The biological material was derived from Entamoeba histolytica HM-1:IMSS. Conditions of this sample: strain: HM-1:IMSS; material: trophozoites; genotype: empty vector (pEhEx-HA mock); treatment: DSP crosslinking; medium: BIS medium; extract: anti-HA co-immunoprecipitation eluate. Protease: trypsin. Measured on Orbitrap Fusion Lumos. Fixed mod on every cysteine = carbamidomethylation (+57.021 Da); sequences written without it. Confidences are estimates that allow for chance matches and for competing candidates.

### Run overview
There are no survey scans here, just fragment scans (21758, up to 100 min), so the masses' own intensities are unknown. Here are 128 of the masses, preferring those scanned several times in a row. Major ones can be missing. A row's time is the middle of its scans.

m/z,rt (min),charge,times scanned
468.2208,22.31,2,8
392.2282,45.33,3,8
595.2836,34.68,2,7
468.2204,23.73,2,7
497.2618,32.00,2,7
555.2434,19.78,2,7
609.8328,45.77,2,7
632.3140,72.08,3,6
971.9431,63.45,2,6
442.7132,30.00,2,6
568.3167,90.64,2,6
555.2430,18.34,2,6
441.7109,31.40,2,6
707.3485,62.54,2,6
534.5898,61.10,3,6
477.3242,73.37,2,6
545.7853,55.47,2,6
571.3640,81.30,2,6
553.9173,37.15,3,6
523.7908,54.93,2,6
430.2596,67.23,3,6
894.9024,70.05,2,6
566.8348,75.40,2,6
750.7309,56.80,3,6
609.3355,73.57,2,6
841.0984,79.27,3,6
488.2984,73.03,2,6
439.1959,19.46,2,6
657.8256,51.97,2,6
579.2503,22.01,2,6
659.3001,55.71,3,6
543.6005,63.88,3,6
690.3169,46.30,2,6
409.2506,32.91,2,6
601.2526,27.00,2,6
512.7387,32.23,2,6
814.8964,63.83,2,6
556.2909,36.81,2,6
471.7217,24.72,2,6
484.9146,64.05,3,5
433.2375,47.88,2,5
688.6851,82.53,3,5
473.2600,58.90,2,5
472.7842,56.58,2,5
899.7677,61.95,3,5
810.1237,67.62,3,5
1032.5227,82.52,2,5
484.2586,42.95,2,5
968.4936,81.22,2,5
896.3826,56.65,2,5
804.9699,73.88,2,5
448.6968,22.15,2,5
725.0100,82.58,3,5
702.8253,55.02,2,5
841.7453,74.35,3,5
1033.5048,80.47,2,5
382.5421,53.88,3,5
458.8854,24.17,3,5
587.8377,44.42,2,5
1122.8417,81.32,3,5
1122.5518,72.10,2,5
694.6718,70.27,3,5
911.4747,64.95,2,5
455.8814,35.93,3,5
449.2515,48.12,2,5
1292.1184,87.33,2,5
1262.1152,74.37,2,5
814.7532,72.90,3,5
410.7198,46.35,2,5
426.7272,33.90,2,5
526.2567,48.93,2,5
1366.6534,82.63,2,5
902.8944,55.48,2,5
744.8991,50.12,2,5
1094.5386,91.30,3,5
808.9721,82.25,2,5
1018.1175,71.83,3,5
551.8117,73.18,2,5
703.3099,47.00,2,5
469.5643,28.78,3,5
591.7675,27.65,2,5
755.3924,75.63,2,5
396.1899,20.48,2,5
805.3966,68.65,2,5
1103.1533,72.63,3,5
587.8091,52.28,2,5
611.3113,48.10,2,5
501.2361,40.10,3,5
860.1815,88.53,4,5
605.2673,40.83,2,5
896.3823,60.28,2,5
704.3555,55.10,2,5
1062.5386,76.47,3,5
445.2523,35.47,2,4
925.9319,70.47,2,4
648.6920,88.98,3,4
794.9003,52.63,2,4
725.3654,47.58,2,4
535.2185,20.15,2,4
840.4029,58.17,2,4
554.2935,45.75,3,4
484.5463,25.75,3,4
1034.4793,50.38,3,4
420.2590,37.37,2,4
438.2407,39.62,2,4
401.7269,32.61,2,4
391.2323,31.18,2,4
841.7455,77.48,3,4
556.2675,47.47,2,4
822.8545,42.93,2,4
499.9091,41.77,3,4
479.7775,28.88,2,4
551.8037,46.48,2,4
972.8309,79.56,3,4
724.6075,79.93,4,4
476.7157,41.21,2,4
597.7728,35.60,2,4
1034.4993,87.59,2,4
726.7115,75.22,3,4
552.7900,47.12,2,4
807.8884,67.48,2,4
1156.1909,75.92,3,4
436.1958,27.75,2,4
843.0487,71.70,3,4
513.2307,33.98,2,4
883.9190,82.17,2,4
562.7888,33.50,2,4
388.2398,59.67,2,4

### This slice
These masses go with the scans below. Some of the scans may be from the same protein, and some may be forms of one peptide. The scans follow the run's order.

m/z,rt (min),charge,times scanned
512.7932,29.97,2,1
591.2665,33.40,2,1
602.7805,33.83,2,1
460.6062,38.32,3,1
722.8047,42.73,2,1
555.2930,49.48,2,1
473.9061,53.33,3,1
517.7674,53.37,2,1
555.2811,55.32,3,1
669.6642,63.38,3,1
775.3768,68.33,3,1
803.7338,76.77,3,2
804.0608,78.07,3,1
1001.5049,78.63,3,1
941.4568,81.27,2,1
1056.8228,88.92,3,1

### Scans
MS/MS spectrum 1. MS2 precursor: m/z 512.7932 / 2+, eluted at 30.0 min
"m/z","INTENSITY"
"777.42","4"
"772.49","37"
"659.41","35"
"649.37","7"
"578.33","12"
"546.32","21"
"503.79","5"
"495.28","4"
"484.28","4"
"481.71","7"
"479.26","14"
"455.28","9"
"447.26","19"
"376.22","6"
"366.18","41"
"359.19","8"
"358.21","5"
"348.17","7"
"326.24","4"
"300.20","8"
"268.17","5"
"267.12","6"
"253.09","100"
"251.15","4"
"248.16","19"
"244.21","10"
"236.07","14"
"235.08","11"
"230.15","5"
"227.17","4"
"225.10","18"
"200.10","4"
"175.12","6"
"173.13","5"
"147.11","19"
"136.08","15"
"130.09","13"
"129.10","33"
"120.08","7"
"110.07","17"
Peak identities: y_1 +K 147.11; y_2 +T 248.16; y_3 +Q 376.22; y_4 +A 447.26; y_5 +V 546.32; y_6 +I 659.41; y_7 +L 772.49; y_8 2+ +H 455.28; b_2 +DH 253.09; b_3 +L 366.18; b_4 +I 479.26; b_5 +V 578.33; b_6 +A 649.37; b_7 +Q 777.42; y_1-H2O 129.10; y_1-NH3 130.09; y_2-H2O 230.15; y_3-H2O 358.21; y_3-NH3 359.19; b_2-H2O 235.08; b_3-H2O 348.17; a_2 225.10; parent-H2O 2+ 503.79; int. AQ 200.10; int. LI 227.17; int. HL 251.15; int. LIV 326.24; imm H 110.07
Top hit: DHLIVAQTK
Chance of being right: 99%
Source protein: Rho GTPase activating protein, putative (EHI_187110, C4LVS8)

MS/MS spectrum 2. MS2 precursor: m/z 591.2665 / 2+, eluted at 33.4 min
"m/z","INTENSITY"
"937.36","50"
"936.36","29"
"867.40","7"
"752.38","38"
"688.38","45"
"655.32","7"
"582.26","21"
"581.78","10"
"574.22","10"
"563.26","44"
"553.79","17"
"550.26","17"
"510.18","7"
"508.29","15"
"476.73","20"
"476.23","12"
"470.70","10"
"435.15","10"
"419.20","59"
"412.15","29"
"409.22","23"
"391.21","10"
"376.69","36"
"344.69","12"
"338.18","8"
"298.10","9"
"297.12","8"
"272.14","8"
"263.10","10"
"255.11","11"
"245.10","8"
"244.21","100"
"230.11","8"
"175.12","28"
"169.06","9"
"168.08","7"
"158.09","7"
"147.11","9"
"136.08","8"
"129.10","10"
Peak identities: y_1 +R 175.12; y_2 +Y 338.18; y_3 +A 409.22; y_4 +V 508.29; y_5 +M[Oxidation] 655.32; y_6 +P 752.38; y_6 2+ 376.69; y_7 +D 867.40; y_3-H2O 391.21; y_6-CH4SO 688.38; y_6-CH4SO 2+ 344.69; b_2-H2O 168.08; b_2-NH3 169.06; b_3-H2O 297.12; b_3-NH3 298.10; b_4-H2O 412.15; b_5-NH3 510.18; a_2 158.09; parent-H2O 2+ 582.26; imm Y 136.08
Top hit: QGEDPM[Oxidation]VAYR
Chance of being right: 99%
Source protein: Uncharacterized protein (EHI_039330, C4M8C5)

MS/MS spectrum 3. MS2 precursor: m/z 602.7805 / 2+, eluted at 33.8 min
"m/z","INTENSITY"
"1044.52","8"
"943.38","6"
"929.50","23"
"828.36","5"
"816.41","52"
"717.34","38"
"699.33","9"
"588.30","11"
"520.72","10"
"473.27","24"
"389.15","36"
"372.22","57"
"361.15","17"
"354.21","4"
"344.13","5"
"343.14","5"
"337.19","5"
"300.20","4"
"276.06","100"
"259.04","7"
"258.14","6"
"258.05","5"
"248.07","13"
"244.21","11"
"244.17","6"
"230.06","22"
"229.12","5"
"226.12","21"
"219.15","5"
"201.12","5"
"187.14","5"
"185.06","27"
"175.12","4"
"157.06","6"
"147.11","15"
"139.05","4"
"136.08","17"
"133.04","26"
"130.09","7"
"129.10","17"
Peak identities: y_1 +K 147.11; y_3 +PQ 372.22; y_4 +T 473.27; y_5 +D 588.30; y_6 +E 717.34; y_7 +V 816.41; y_8 +I 929.50; y_9 +D 1044.52; b_2 +CD 276.06; b_3 +I 389.15; y_1-H2O 129.10; y_1-NH3 130.09; y_2-NH3 258.14; y_3-H2O 354.21; y_6-H2O 699.33; b_2-H2O 258.05; a_1 133.04; a_2 248.07; a_3 361.15; int. DI-CO 201.12; int. PQ 226.12; int. DI 229.12
Top hit: CDIVEDTPQK
Chance of being right: 99%
Source protein: Rho GTPase activating protein, putative (EHI_187110, C4LVS8)

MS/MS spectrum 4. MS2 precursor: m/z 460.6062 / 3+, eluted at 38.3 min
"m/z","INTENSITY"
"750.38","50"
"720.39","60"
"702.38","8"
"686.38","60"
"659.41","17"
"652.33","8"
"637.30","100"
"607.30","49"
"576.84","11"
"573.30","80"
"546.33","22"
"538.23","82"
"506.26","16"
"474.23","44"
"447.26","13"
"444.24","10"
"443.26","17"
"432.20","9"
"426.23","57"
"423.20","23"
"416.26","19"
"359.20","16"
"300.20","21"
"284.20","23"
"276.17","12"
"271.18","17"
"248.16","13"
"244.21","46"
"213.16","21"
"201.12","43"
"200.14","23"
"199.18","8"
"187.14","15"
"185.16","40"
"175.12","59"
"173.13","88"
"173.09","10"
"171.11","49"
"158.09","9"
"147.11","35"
Relative to scan 1, the neutral mass is about 355.22 Da heavier. The peaks in common include scan 1's y_1, y_2, y_4, y_5 and y_6.
Peak identities: y_1 +K 147.11; y_2 +T 248.16; y_4 +AQ 447.26; y_5 +V 546.33; y_6 +I 659.41; y_10 2+ 576.84; a_2 200.14
Top hit: NLKDHLIVAQTK
Chance of being right: 90%
Source protein: Rho GTPase activating protein, putative (EHI_187110, C4LVS8)
Probable second peptide in the scan: GIIVDTM[Oxidation]R, charge 2, m/z 460.75; its peaks: b_2 171.11; y_1 175.12; b_3 284.20; y_3 423.20; y_4 538.23; y_5 637.30; y_6 750.38

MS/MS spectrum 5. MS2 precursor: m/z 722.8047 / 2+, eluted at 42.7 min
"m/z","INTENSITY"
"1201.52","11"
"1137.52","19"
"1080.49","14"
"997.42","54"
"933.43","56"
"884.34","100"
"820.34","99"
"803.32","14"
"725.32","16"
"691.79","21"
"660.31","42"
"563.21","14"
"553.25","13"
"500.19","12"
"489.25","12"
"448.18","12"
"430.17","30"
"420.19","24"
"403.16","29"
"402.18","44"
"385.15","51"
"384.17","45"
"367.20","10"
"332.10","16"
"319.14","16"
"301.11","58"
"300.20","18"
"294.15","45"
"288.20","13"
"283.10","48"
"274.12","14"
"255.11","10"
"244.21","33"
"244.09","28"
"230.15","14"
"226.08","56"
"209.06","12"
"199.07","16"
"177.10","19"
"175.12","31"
Peak identities: y_2 +M[Oxidation]K 294.15; y_4 +CV 553.25; y_7 +CGN 884.34; y_8 +I 997.42; y_10 +GF 1201.52; b_2 +EN 244.09; b_3 +G 301.11; b_4 +F 448.18; y_2-CH4SO 230.15; y_4-CH4SO 489.25; y_6-CH4SO 660.31; y_7-CH4SO 820.34; y_8-CH4SO 933.43; y_9-CH4SO 1080.49; y_10-CH4SO 1137.52; b_2-H2O 226.08; b_3-H2O 283.10; b_4-H2O 430.17; a_4 420.19; int. NGF 319.14; int. CGN 332.10
Top hit: ENGFICGNCVM[Oxidation]K
Chance of being right: 99%
Source protein: Rho GTPase activating protein, putative (EHI_187110, C4LVS8)

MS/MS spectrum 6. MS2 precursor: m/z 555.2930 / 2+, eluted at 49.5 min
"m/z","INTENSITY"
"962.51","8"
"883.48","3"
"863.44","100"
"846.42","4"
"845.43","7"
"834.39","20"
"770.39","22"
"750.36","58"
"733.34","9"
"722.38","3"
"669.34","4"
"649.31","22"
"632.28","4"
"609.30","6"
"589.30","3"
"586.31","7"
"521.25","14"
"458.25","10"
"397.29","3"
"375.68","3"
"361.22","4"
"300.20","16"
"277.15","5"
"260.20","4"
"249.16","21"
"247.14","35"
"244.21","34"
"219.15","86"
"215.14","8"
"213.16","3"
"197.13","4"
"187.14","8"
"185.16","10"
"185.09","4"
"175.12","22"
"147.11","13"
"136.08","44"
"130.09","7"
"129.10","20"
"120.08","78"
Peak identities: y_1 +R 175.12; y_3 +SV 361.22; y_4 +C 521.25; y_5 +Q 649.31; y_6 +T 750.36; y_6 2+ 375.68; y_7 +L 863.44; y_8 +V 962.51; b_2 +FV 247.14; y_5-NH3 632.28; y_7-H2O 845.43; y_7-NH3 846.42; a_2 219.15; int. VL-CO 185.16; int. LT-CO 187.14; int. LT-H2O 197.13; int. VL 213.16; int. LT 215.14; imm F 120.08
Top hit: FVLTQCSVR
Chance of being right: 99%
Source protein: Rho GTPase activating protein, putative (EHI_187110, C4LVS8)

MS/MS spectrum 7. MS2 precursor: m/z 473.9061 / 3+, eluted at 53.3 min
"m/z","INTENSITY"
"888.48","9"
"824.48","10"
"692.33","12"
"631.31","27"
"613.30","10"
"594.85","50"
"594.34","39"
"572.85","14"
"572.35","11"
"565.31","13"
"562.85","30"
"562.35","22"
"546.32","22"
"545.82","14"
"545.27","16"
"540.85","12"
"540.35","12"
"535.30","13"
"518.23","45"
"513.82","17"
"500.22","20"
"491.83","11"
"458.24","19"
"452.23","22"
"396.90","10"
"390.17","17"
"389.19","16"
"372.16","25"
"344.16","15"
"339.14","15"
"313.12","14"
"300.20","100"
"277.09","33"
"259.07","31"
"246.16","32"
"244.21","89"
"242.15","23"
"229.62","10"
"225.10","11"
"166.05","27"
Peak identities: y_2 +AR 246.16; y_4 +PD 458.24; y_4 2+ 229.62; y_5 +S 545.27; y_6 +F 692.33; b_2 +SH 225.10; b_3 +N 339.14; b_4 +I 452.23; b_5 +I 565.31
Top hit: SHNIIYFSPDAR
Chance of being right: 99%
Source protein: Uncharacterized protein (EHI_040820, B1N535)

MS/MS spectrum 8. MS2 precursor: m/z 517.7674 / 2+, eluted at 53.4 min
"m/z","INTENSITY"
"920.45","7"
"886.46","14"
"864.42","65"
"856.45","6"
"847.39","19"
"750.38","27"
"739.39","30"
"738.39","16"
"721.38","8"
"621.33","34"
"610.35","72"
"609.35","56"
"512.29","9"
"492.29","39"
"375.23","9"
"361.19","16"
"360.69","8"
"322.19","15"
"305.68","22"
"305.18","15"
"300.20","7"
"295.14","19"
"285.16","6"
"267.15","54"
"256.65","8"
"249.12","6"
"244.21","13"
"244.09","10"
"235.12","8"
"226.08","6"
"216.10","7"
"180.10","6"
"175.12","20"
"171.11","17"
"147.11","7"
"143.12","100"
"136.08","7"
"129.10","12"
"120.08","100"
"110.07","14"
Peak identities: y_1 +R 175.12; y_2 +F 322.19; y_4 +GI 492.29; y_5 +E 621.33; y_6 +E 750.38; y_7 +N 864.42; b_2 +GI 171.11; b_3 +N 285.16; y_7-NH3 847.39; a_2 143.12; int. NE-CO 216.10; int. NE-H2O 226.08; int. NE 244.09; imm F 120.08
Top hit: GINEEGIFR
Chance of being right: 99%
Source protein: Rho GTPase activating protein, putative (EHI_187110, C4LVS8)

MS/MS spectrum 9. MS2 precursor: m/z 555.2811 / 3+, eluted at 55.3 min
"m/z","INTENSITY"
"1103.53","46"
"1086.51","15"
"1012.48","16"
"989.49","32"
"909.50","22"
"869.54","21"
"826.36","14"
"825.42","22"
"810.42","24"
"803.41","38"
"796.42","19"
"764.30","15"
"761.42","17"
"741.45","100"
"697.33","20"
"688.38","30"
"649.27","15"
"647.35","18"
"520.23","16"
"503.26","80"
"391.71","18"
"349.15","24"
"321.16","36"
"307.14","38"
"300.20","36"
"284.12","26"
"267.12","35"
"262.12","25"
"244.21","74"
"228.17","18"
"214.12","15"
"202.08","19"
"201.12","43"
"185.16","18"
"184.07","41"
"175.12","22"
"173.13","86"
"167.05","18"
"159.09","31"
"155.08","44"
Peak identities: y_2 +CK 307.14; y_4 +PV 503.26; y_6 +GK 688.38; y_7 +D 803.41; y_8 +W 989.49; y_9 +N 1103.53; b_2 +IS 201.12; y_9-NH3 1086.51; a_2 173.13; int. SGG-H2O 184.07; int. SGG 202.08; int. GGF 262.12; int. SGGF 349.15; imm W 159.09
Top hit: ISGGFVNWDGKPVCK
Chance of being right: 99%
Source protein: Rho GTPase activating protein, putative (EHI_187110, C4LVS8)

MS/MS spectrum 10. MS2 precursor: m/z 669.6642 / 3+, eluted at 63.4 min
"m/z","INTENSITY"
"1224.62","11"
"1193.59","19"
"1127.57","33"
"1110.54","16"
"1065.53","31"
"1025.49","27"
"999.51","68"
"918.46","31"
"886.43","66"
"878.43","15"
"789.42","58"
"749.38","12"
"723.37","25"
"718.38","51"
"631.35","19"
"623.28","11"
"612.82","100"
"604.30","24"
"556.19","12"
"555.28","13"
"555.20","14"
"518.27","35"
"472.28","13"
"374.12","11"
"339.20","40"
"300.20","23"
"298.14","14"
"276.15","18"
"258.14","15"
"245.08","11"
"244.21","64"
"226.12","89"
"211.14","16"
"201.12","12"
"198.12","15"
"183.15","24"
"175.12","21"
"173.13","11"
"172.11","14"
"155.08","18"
Peak identities: y_1 +R 175.12; y_4 +NTQ 518.27; y_5 +L 631.35; y_6 +S 718.38; y_7 +A 789.42; y_8 +E 918.46; y_9 +F 1065.53; y_10 +Q 1193.59; b_5-H2O 555.20; b_5-NH3 556.19; a_2 172.11; int. DEE 374.12
Top hit: QADEELKQFEASLNTQR
Chance of being right: 99%
Source protein: Uncharacterized protein (EHI_039330, C4M8C5)

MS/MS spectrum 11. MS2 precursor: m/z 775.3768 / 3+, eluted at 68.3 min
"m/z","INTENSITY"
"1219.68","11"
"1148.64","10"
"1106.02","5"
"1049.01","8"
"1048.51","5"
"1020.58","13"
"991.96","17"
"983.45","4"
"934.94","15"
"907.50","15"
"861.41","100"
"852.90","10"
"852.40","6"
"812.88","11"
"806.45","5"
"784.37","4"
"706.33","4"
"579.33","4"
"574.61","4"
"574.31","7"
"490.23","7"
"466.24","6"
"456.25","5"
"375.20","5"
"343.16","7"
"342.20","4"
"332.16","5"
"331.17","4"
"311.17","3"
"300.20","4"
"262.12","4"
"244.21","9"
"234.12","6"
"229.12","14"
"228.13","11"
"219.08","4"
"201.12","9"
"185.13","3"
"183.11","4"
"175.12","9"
Peak identities: y_1 +R 175.12; y_4 +ENR 574.31; y_6 +YD 852.40; y_11 2+ 706.33; y_13 2+ +GV 784.37; y_14 2+ +G 812.88; y_15 2+ +P 861.41; y_16 2+ +F 934.94; y_17 2+ +N 991.96; y_18 2+ +I 1048.51; y_19 2+ +D 1106.02; b_2 +ID 229.12; b_3 +I 342.20; b_4 +N 456.25; y_15-NH3 2+ 852.90; y_17-NH3 2+ 983.45; a_2 201.12; int. IN 228.13; int. NF-CO 234.12; int. NF 262.12; int. PGGV 311.17; int. DIN 343.16; int. INF 375.20; int. DINF 490.23; y_18 2+ M+1 1049.01
Top hit: IDINFPGGVSTEEIYDENRR
Chance of being right: 99%
Source protein: Rho GTPase activating protein, putative (EHI_187110, C4LVS8)
Probable second peptide in the scan: IAM[Oxidation]AQLTNLLYQR, charge 2, m/z 775.92; its peaks: b_2 185.13; b_3 332.16; y_3 466.24; y_4 579.33; y_6 806.45; y_7 907.50; y_8 1020.58; y_9 1148.64; y_10 1219.68

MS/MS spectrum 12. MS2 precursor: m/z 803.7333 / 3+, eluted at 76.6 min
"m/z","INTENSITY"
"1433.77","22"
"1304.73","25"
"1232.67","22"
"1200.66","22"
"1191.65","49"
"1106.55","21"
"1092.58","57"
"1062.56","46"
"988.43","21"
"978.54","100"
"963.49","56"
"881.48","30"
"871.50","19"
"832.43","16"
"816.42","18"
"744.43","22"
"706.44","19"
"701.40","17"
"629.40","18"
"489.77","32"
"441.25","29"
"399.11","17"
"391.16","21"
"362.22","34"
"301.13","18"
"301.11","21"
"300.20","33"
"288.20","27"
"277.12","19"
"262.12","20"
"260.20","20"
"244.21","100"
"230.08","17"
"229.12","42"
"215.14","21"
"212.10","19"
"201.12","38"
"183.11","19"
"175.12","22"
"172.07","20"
Peak identities: y_2 +IK 260.20; y_6 629.40; y_7 +D 744.43; y_8 +H 881.48; y_8 2+ 441.25; y_9 +P 978.54; y_9 2+ 489.77; y_10 +N 1092.58; y_11 +V 1191.65; y_12 +I 1304.73; y_13 +E 1433.77; b_2 +ID 229.12; a_2 201.12; int. NG 172.07; int. NP 212.10; int. DN 230.08; int. NF 262.12; int. FE 277.12; int. NFE 391.16
Top hit: IDNGEWNFEIVNPHDAANLIK
Chance of being right: 99%
Source protein: Rho GTPase activating protein, putative (EHI_187110, C4LVS8)

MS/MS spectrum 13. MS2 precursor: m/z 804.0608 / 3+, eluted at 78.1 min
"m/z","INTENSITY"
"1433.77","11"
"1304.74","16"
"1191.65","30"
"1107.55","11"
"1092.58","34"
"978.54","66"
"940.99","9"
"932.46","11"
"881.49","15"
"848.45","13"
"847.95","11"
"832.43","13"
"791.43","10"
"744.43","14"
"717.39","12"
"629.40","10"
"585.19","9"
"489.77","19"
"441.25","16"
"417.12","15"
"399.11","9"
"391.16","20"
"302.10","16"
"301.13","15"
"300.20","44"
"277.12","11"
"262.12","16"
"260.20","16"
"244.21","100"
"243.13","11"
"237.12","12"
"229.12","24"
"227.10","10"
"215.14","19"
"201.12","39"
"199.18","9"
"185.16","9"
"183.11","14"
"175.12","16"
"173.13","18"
Against scan 12, the neutral mass is about 0.98 Da heavier. Recurring here: scan 12's y_8, y_8 2+, y_9, y_9 2+, y_10, y_11, y_12 and y_13.
Peak identities: y_2 +IK 260.20; y_6 629.40; y_7 +D 744.43; y_8 +H 881.49; y_8 2+ 441.25; y_9 +P 978.54; y_9 2+ 489.77; y_10 +N 1092.58; y_11 +V 1191.65; y_12 +I 1304.74; y_13 +E 1433.77; y_13 2+ 717.39; y_15 2+ +NF 847.95; y_16 2+ +W 940.99; b_2 +ID 229.12; y_16-NH3 2+ 932.46; a_2 201.12; int. EI-CO 215.14; int. EI 243.13; int. NF 262.12; int. FE 277.12; int. WN 301.13; int. N[Deamidated]GE 302.10; int. NFE 391.16; int. DN[Deamidated]GE 417.12; y_15 2+ M+1 848.45
Top hit: IDN[Deamidated]GEWNFEIVNPHDAANLIK
Chance of being right: 95%
Source protein: Rho GTPase activating protein, putative (EHI_187110, C4LVS8)

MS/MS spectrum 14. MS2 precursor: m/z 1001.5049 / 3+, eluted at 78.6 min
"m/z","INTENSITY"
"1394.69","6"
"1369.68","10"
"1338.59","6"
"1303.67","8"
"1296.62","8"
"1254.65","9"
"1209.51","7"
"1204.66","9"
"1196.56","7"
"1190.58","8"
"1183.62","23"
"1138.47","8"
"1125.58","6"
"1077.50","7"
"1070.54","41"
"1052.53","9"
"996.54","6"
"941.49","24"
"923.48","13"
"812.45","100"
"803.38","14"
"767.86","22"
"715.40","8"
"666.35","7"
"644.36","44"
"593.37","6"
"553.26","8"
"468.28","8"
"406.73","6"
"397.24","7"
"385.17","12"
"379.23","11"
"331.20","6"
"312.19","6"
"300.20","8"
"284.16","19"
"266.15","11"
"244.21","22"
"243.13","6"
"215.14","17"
Peak identities: y_6 644.36; y_7 +A 715.40; y_8 +P 812.45; y_8 2+ 406.73; y_9 +E 941.49; y_10 +E 1070.54; y_11 +L 1183.62; y_12 +A 1254.65; y_13 +D 1369.68; y_22 2+ 1196.56; y_24 2+ +SI 1296.62; y_26 2+ +PV 1394.69; b_2 +TL 215.14; b_3 +P 312.19; y_9-H2O 923.48; y_10-H2O 1052.53; b_6-H2O 593.37; int. LE 243.13; int. PAP 266.15; int. PVS 284.16; int. APSE 385.17; int. LPVS 397.24; int. PVSIA 468.28; int. PAPSEA 553.26
Top hit: TLPVSIAGDKLDEFM[Oxidation]DALEEPAPSEAIK
Chance of being right: 90%
Source protein: Rho GTPase activating protein, putative (EHI_187110, C4LVS8)

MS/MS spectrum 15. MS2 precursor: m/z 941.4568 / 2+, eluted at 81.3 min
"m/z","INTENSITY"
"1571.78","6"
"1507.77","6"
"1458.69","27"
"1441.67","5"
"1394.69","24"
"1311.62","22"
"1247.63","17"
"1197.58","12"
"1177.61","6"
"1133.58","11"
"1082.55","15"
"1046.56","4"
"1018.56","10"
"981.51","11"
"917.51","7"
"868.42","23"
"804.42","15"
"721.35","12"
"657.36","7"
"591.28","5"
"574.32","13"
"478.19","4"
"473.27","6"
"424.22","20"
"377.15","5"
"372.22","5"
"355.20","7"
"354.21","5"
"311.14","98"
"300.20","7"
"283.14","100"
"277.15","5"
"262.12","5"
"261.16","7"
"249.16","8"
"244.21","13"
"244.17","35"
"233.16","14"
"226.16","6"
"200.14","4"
Peak identities: y_2 +PK 244.17; y_3 +Q 372.22; y_4 +T 473.27; y_5 +T 574.32; y_6 +M[Oxidation] 721.35; y_7 +F 868.42; y_8 +L 981.51; y_9 +T 1082.55; y_10 +D 1197.58; y_11 +N 1311.62; y_12 +F 1458.69; y_13 +I 1571.78; b_2 +FY 311.14; b_3 +I 424.22; y_2-H2O 226.16; y_3-H2O 354.21; y_3-NH3 355.20; y_6-CH4SO 657.36; y_7-CH4SO 804.42; y_8-CH4SO 917.51; y_9-CH4SO 1018.56; y_10-CH4SO 1133.58; y_11-CH4SO 1247.63; y_12-CH4SO 1394.69; y_12-NH3 1441.67; y_13-CH4SO 1507.77; a_2 283.14; int. IF-CO 233.16; int. YI-CO 249.16; int. IF 261.16; int. FN 262.12; int. YI 277.15; int. FND 377.15; int. FNDT 478.19
Top hit: FYIFNDTLFM[Oxidation]TTQPK
Chance of being right: 99%
Source protein: Rho GTPase activating protein, putative (EHI_187110, C4LVS8)

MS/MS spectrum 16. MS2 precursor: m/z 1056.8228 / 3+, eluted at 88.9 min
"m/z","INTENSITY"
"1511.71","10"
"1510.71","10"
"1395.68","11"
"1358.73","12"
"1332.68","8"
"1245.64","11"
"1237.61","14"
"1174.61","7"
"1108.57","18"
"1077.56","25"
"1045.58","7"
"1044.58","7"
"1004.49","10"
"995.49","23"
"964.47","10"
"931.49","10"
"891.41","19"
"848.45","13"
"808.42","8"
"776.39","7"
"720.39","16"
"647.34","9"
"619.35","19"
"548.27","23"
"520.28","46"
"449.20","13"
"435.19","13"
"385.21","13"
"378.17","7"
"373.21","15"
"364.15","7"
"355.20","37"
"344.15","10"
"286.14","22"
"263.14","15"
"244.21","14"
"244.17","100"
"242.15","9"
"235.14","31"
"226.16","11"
Peak identities: y_2 +PK 244.17; y_3 +E 373.21; y_4 +F 520.28; y_5 +V 619.35; y_6 +T 720.39; y_7 +Q 848.45; y_8 +M[Oxidation] 995.49; y_9 +L 1108.57; y_10 +E 1237.61; y_12 +GT 1395.68; y_13 +D 1510.71; b_2 +YV 263.14; b_3 +D 378.17; b_4 +G 435.19; b_5 +I 548.27; b_6 +V 647.34; b_7 +E 776.39; b_8 +D 891.41; b_9 +I 1004.49; y_2-H2O 226.16; y_3-H2O 355.20; y_8-CH4SO 931.49; y_9-CH4SO 1044.58; a_2 235.14; int. IQ 242.15; int. DGI 286.14; int. VED 344.15; int. TFD 364.15; int. VDGI 385.21; y_9-CH4SO M+1 1045.58; y_13 M+1 1511.71
Top hit: YVDGIVEDIQTFDYDGTELM[Oxidation]QTVFEPK
Chance of being right: 99%
Source protein: Rho GTPase activating protein, putative (EHI_187110, C4LVS8)

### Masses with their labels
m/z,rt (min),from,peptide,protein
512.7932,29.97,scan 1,DHLIVAQTK,"Rho GTPase activating protein, putative (C4LVS8)"
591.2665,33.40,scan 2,QGEDPM[Oxidation]VAYR,Uncharacterized protein (C4M8C5)
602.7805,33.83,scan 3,CDIVEDTPQK,"Rho GTPase activating protein, putative (C4LVS8)"
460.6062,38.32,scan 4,NLKDHLIVAQTK,"Rho GTPase activating protein, putative (C4LVS8)"
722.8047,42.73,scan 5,ENGFICGNCVM[Oxidation]K,"Rho GTPase activating protein, putative (C4LVS8)"
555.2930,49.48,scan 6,FVLTQCSVR,"Rho GTPase activating protein, putative (C4LVS8)"
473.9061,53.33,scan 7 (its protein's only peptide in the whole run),SHNIIYFSPDAR,Uncharacterized protein (B1N535) (rests on one peptide)
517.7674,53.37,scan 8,GINEEGIFR,"Rho GTPase activating protein, putative (C4LVS8)"
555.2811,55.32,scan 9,ISGGFVNWDGKPVCK,"Rho GTPase activating protein, putative (C4LVS8)"
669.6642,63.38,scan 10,QADEELKQFEASLNTQR,Uncharacterized protein (C4M8C5)
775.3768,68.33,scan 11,IDINFPGGVSTEEIYDENRR,"Rho GTPase activating protein, putative (C4LVS8)"
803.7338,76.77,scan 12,IDNGEWNFEIVNPHDAANLIK,"Rho GTPase activating protein, putative (C4LVS8)"
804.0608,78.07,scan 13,IDN[Deamidated]GEWNFEIVNPHDAANLIK,"Rho GTPase activating protein, putative (C4LVS8)"
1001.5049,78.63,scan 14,TLPVSIAGDKLDEFM[Oxidation]DALEEPAPSEAIK,"Rho GTPase activating protein, putative (C4LVS8)"
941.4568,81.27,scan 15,FYIFNDTLFM[Oxidation]TTQPK,"Rho GTPase activating protein, putative (C4LVS8)"
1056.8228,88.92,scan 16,YVDGIVEDIQTFDYDGTELM[Oxidation]QTVFEPK,"Rho GTPase activating protein, putative (C4LVS8)"

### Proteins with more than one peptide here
- Scans 1, 3, 4, 5, 6, 8, 9, 11, 12, 13, 14, 15 and 16: 12 peptides of Rho GTPase activating protein, putative (EHI_187110, C4LVS8). These scans cover residues 230-261, 265-291, 298-312, 333-341, 354-363, 430-438, 453-473, 478-505, 816-827 and 874-888 of its 894 residues.
- Scans 2 and 10: 2 peptides of Uncharacterized protein (EHI_039330, C4M8C5). These scans cover residues 495-504 and 542-558 of its 586 residues.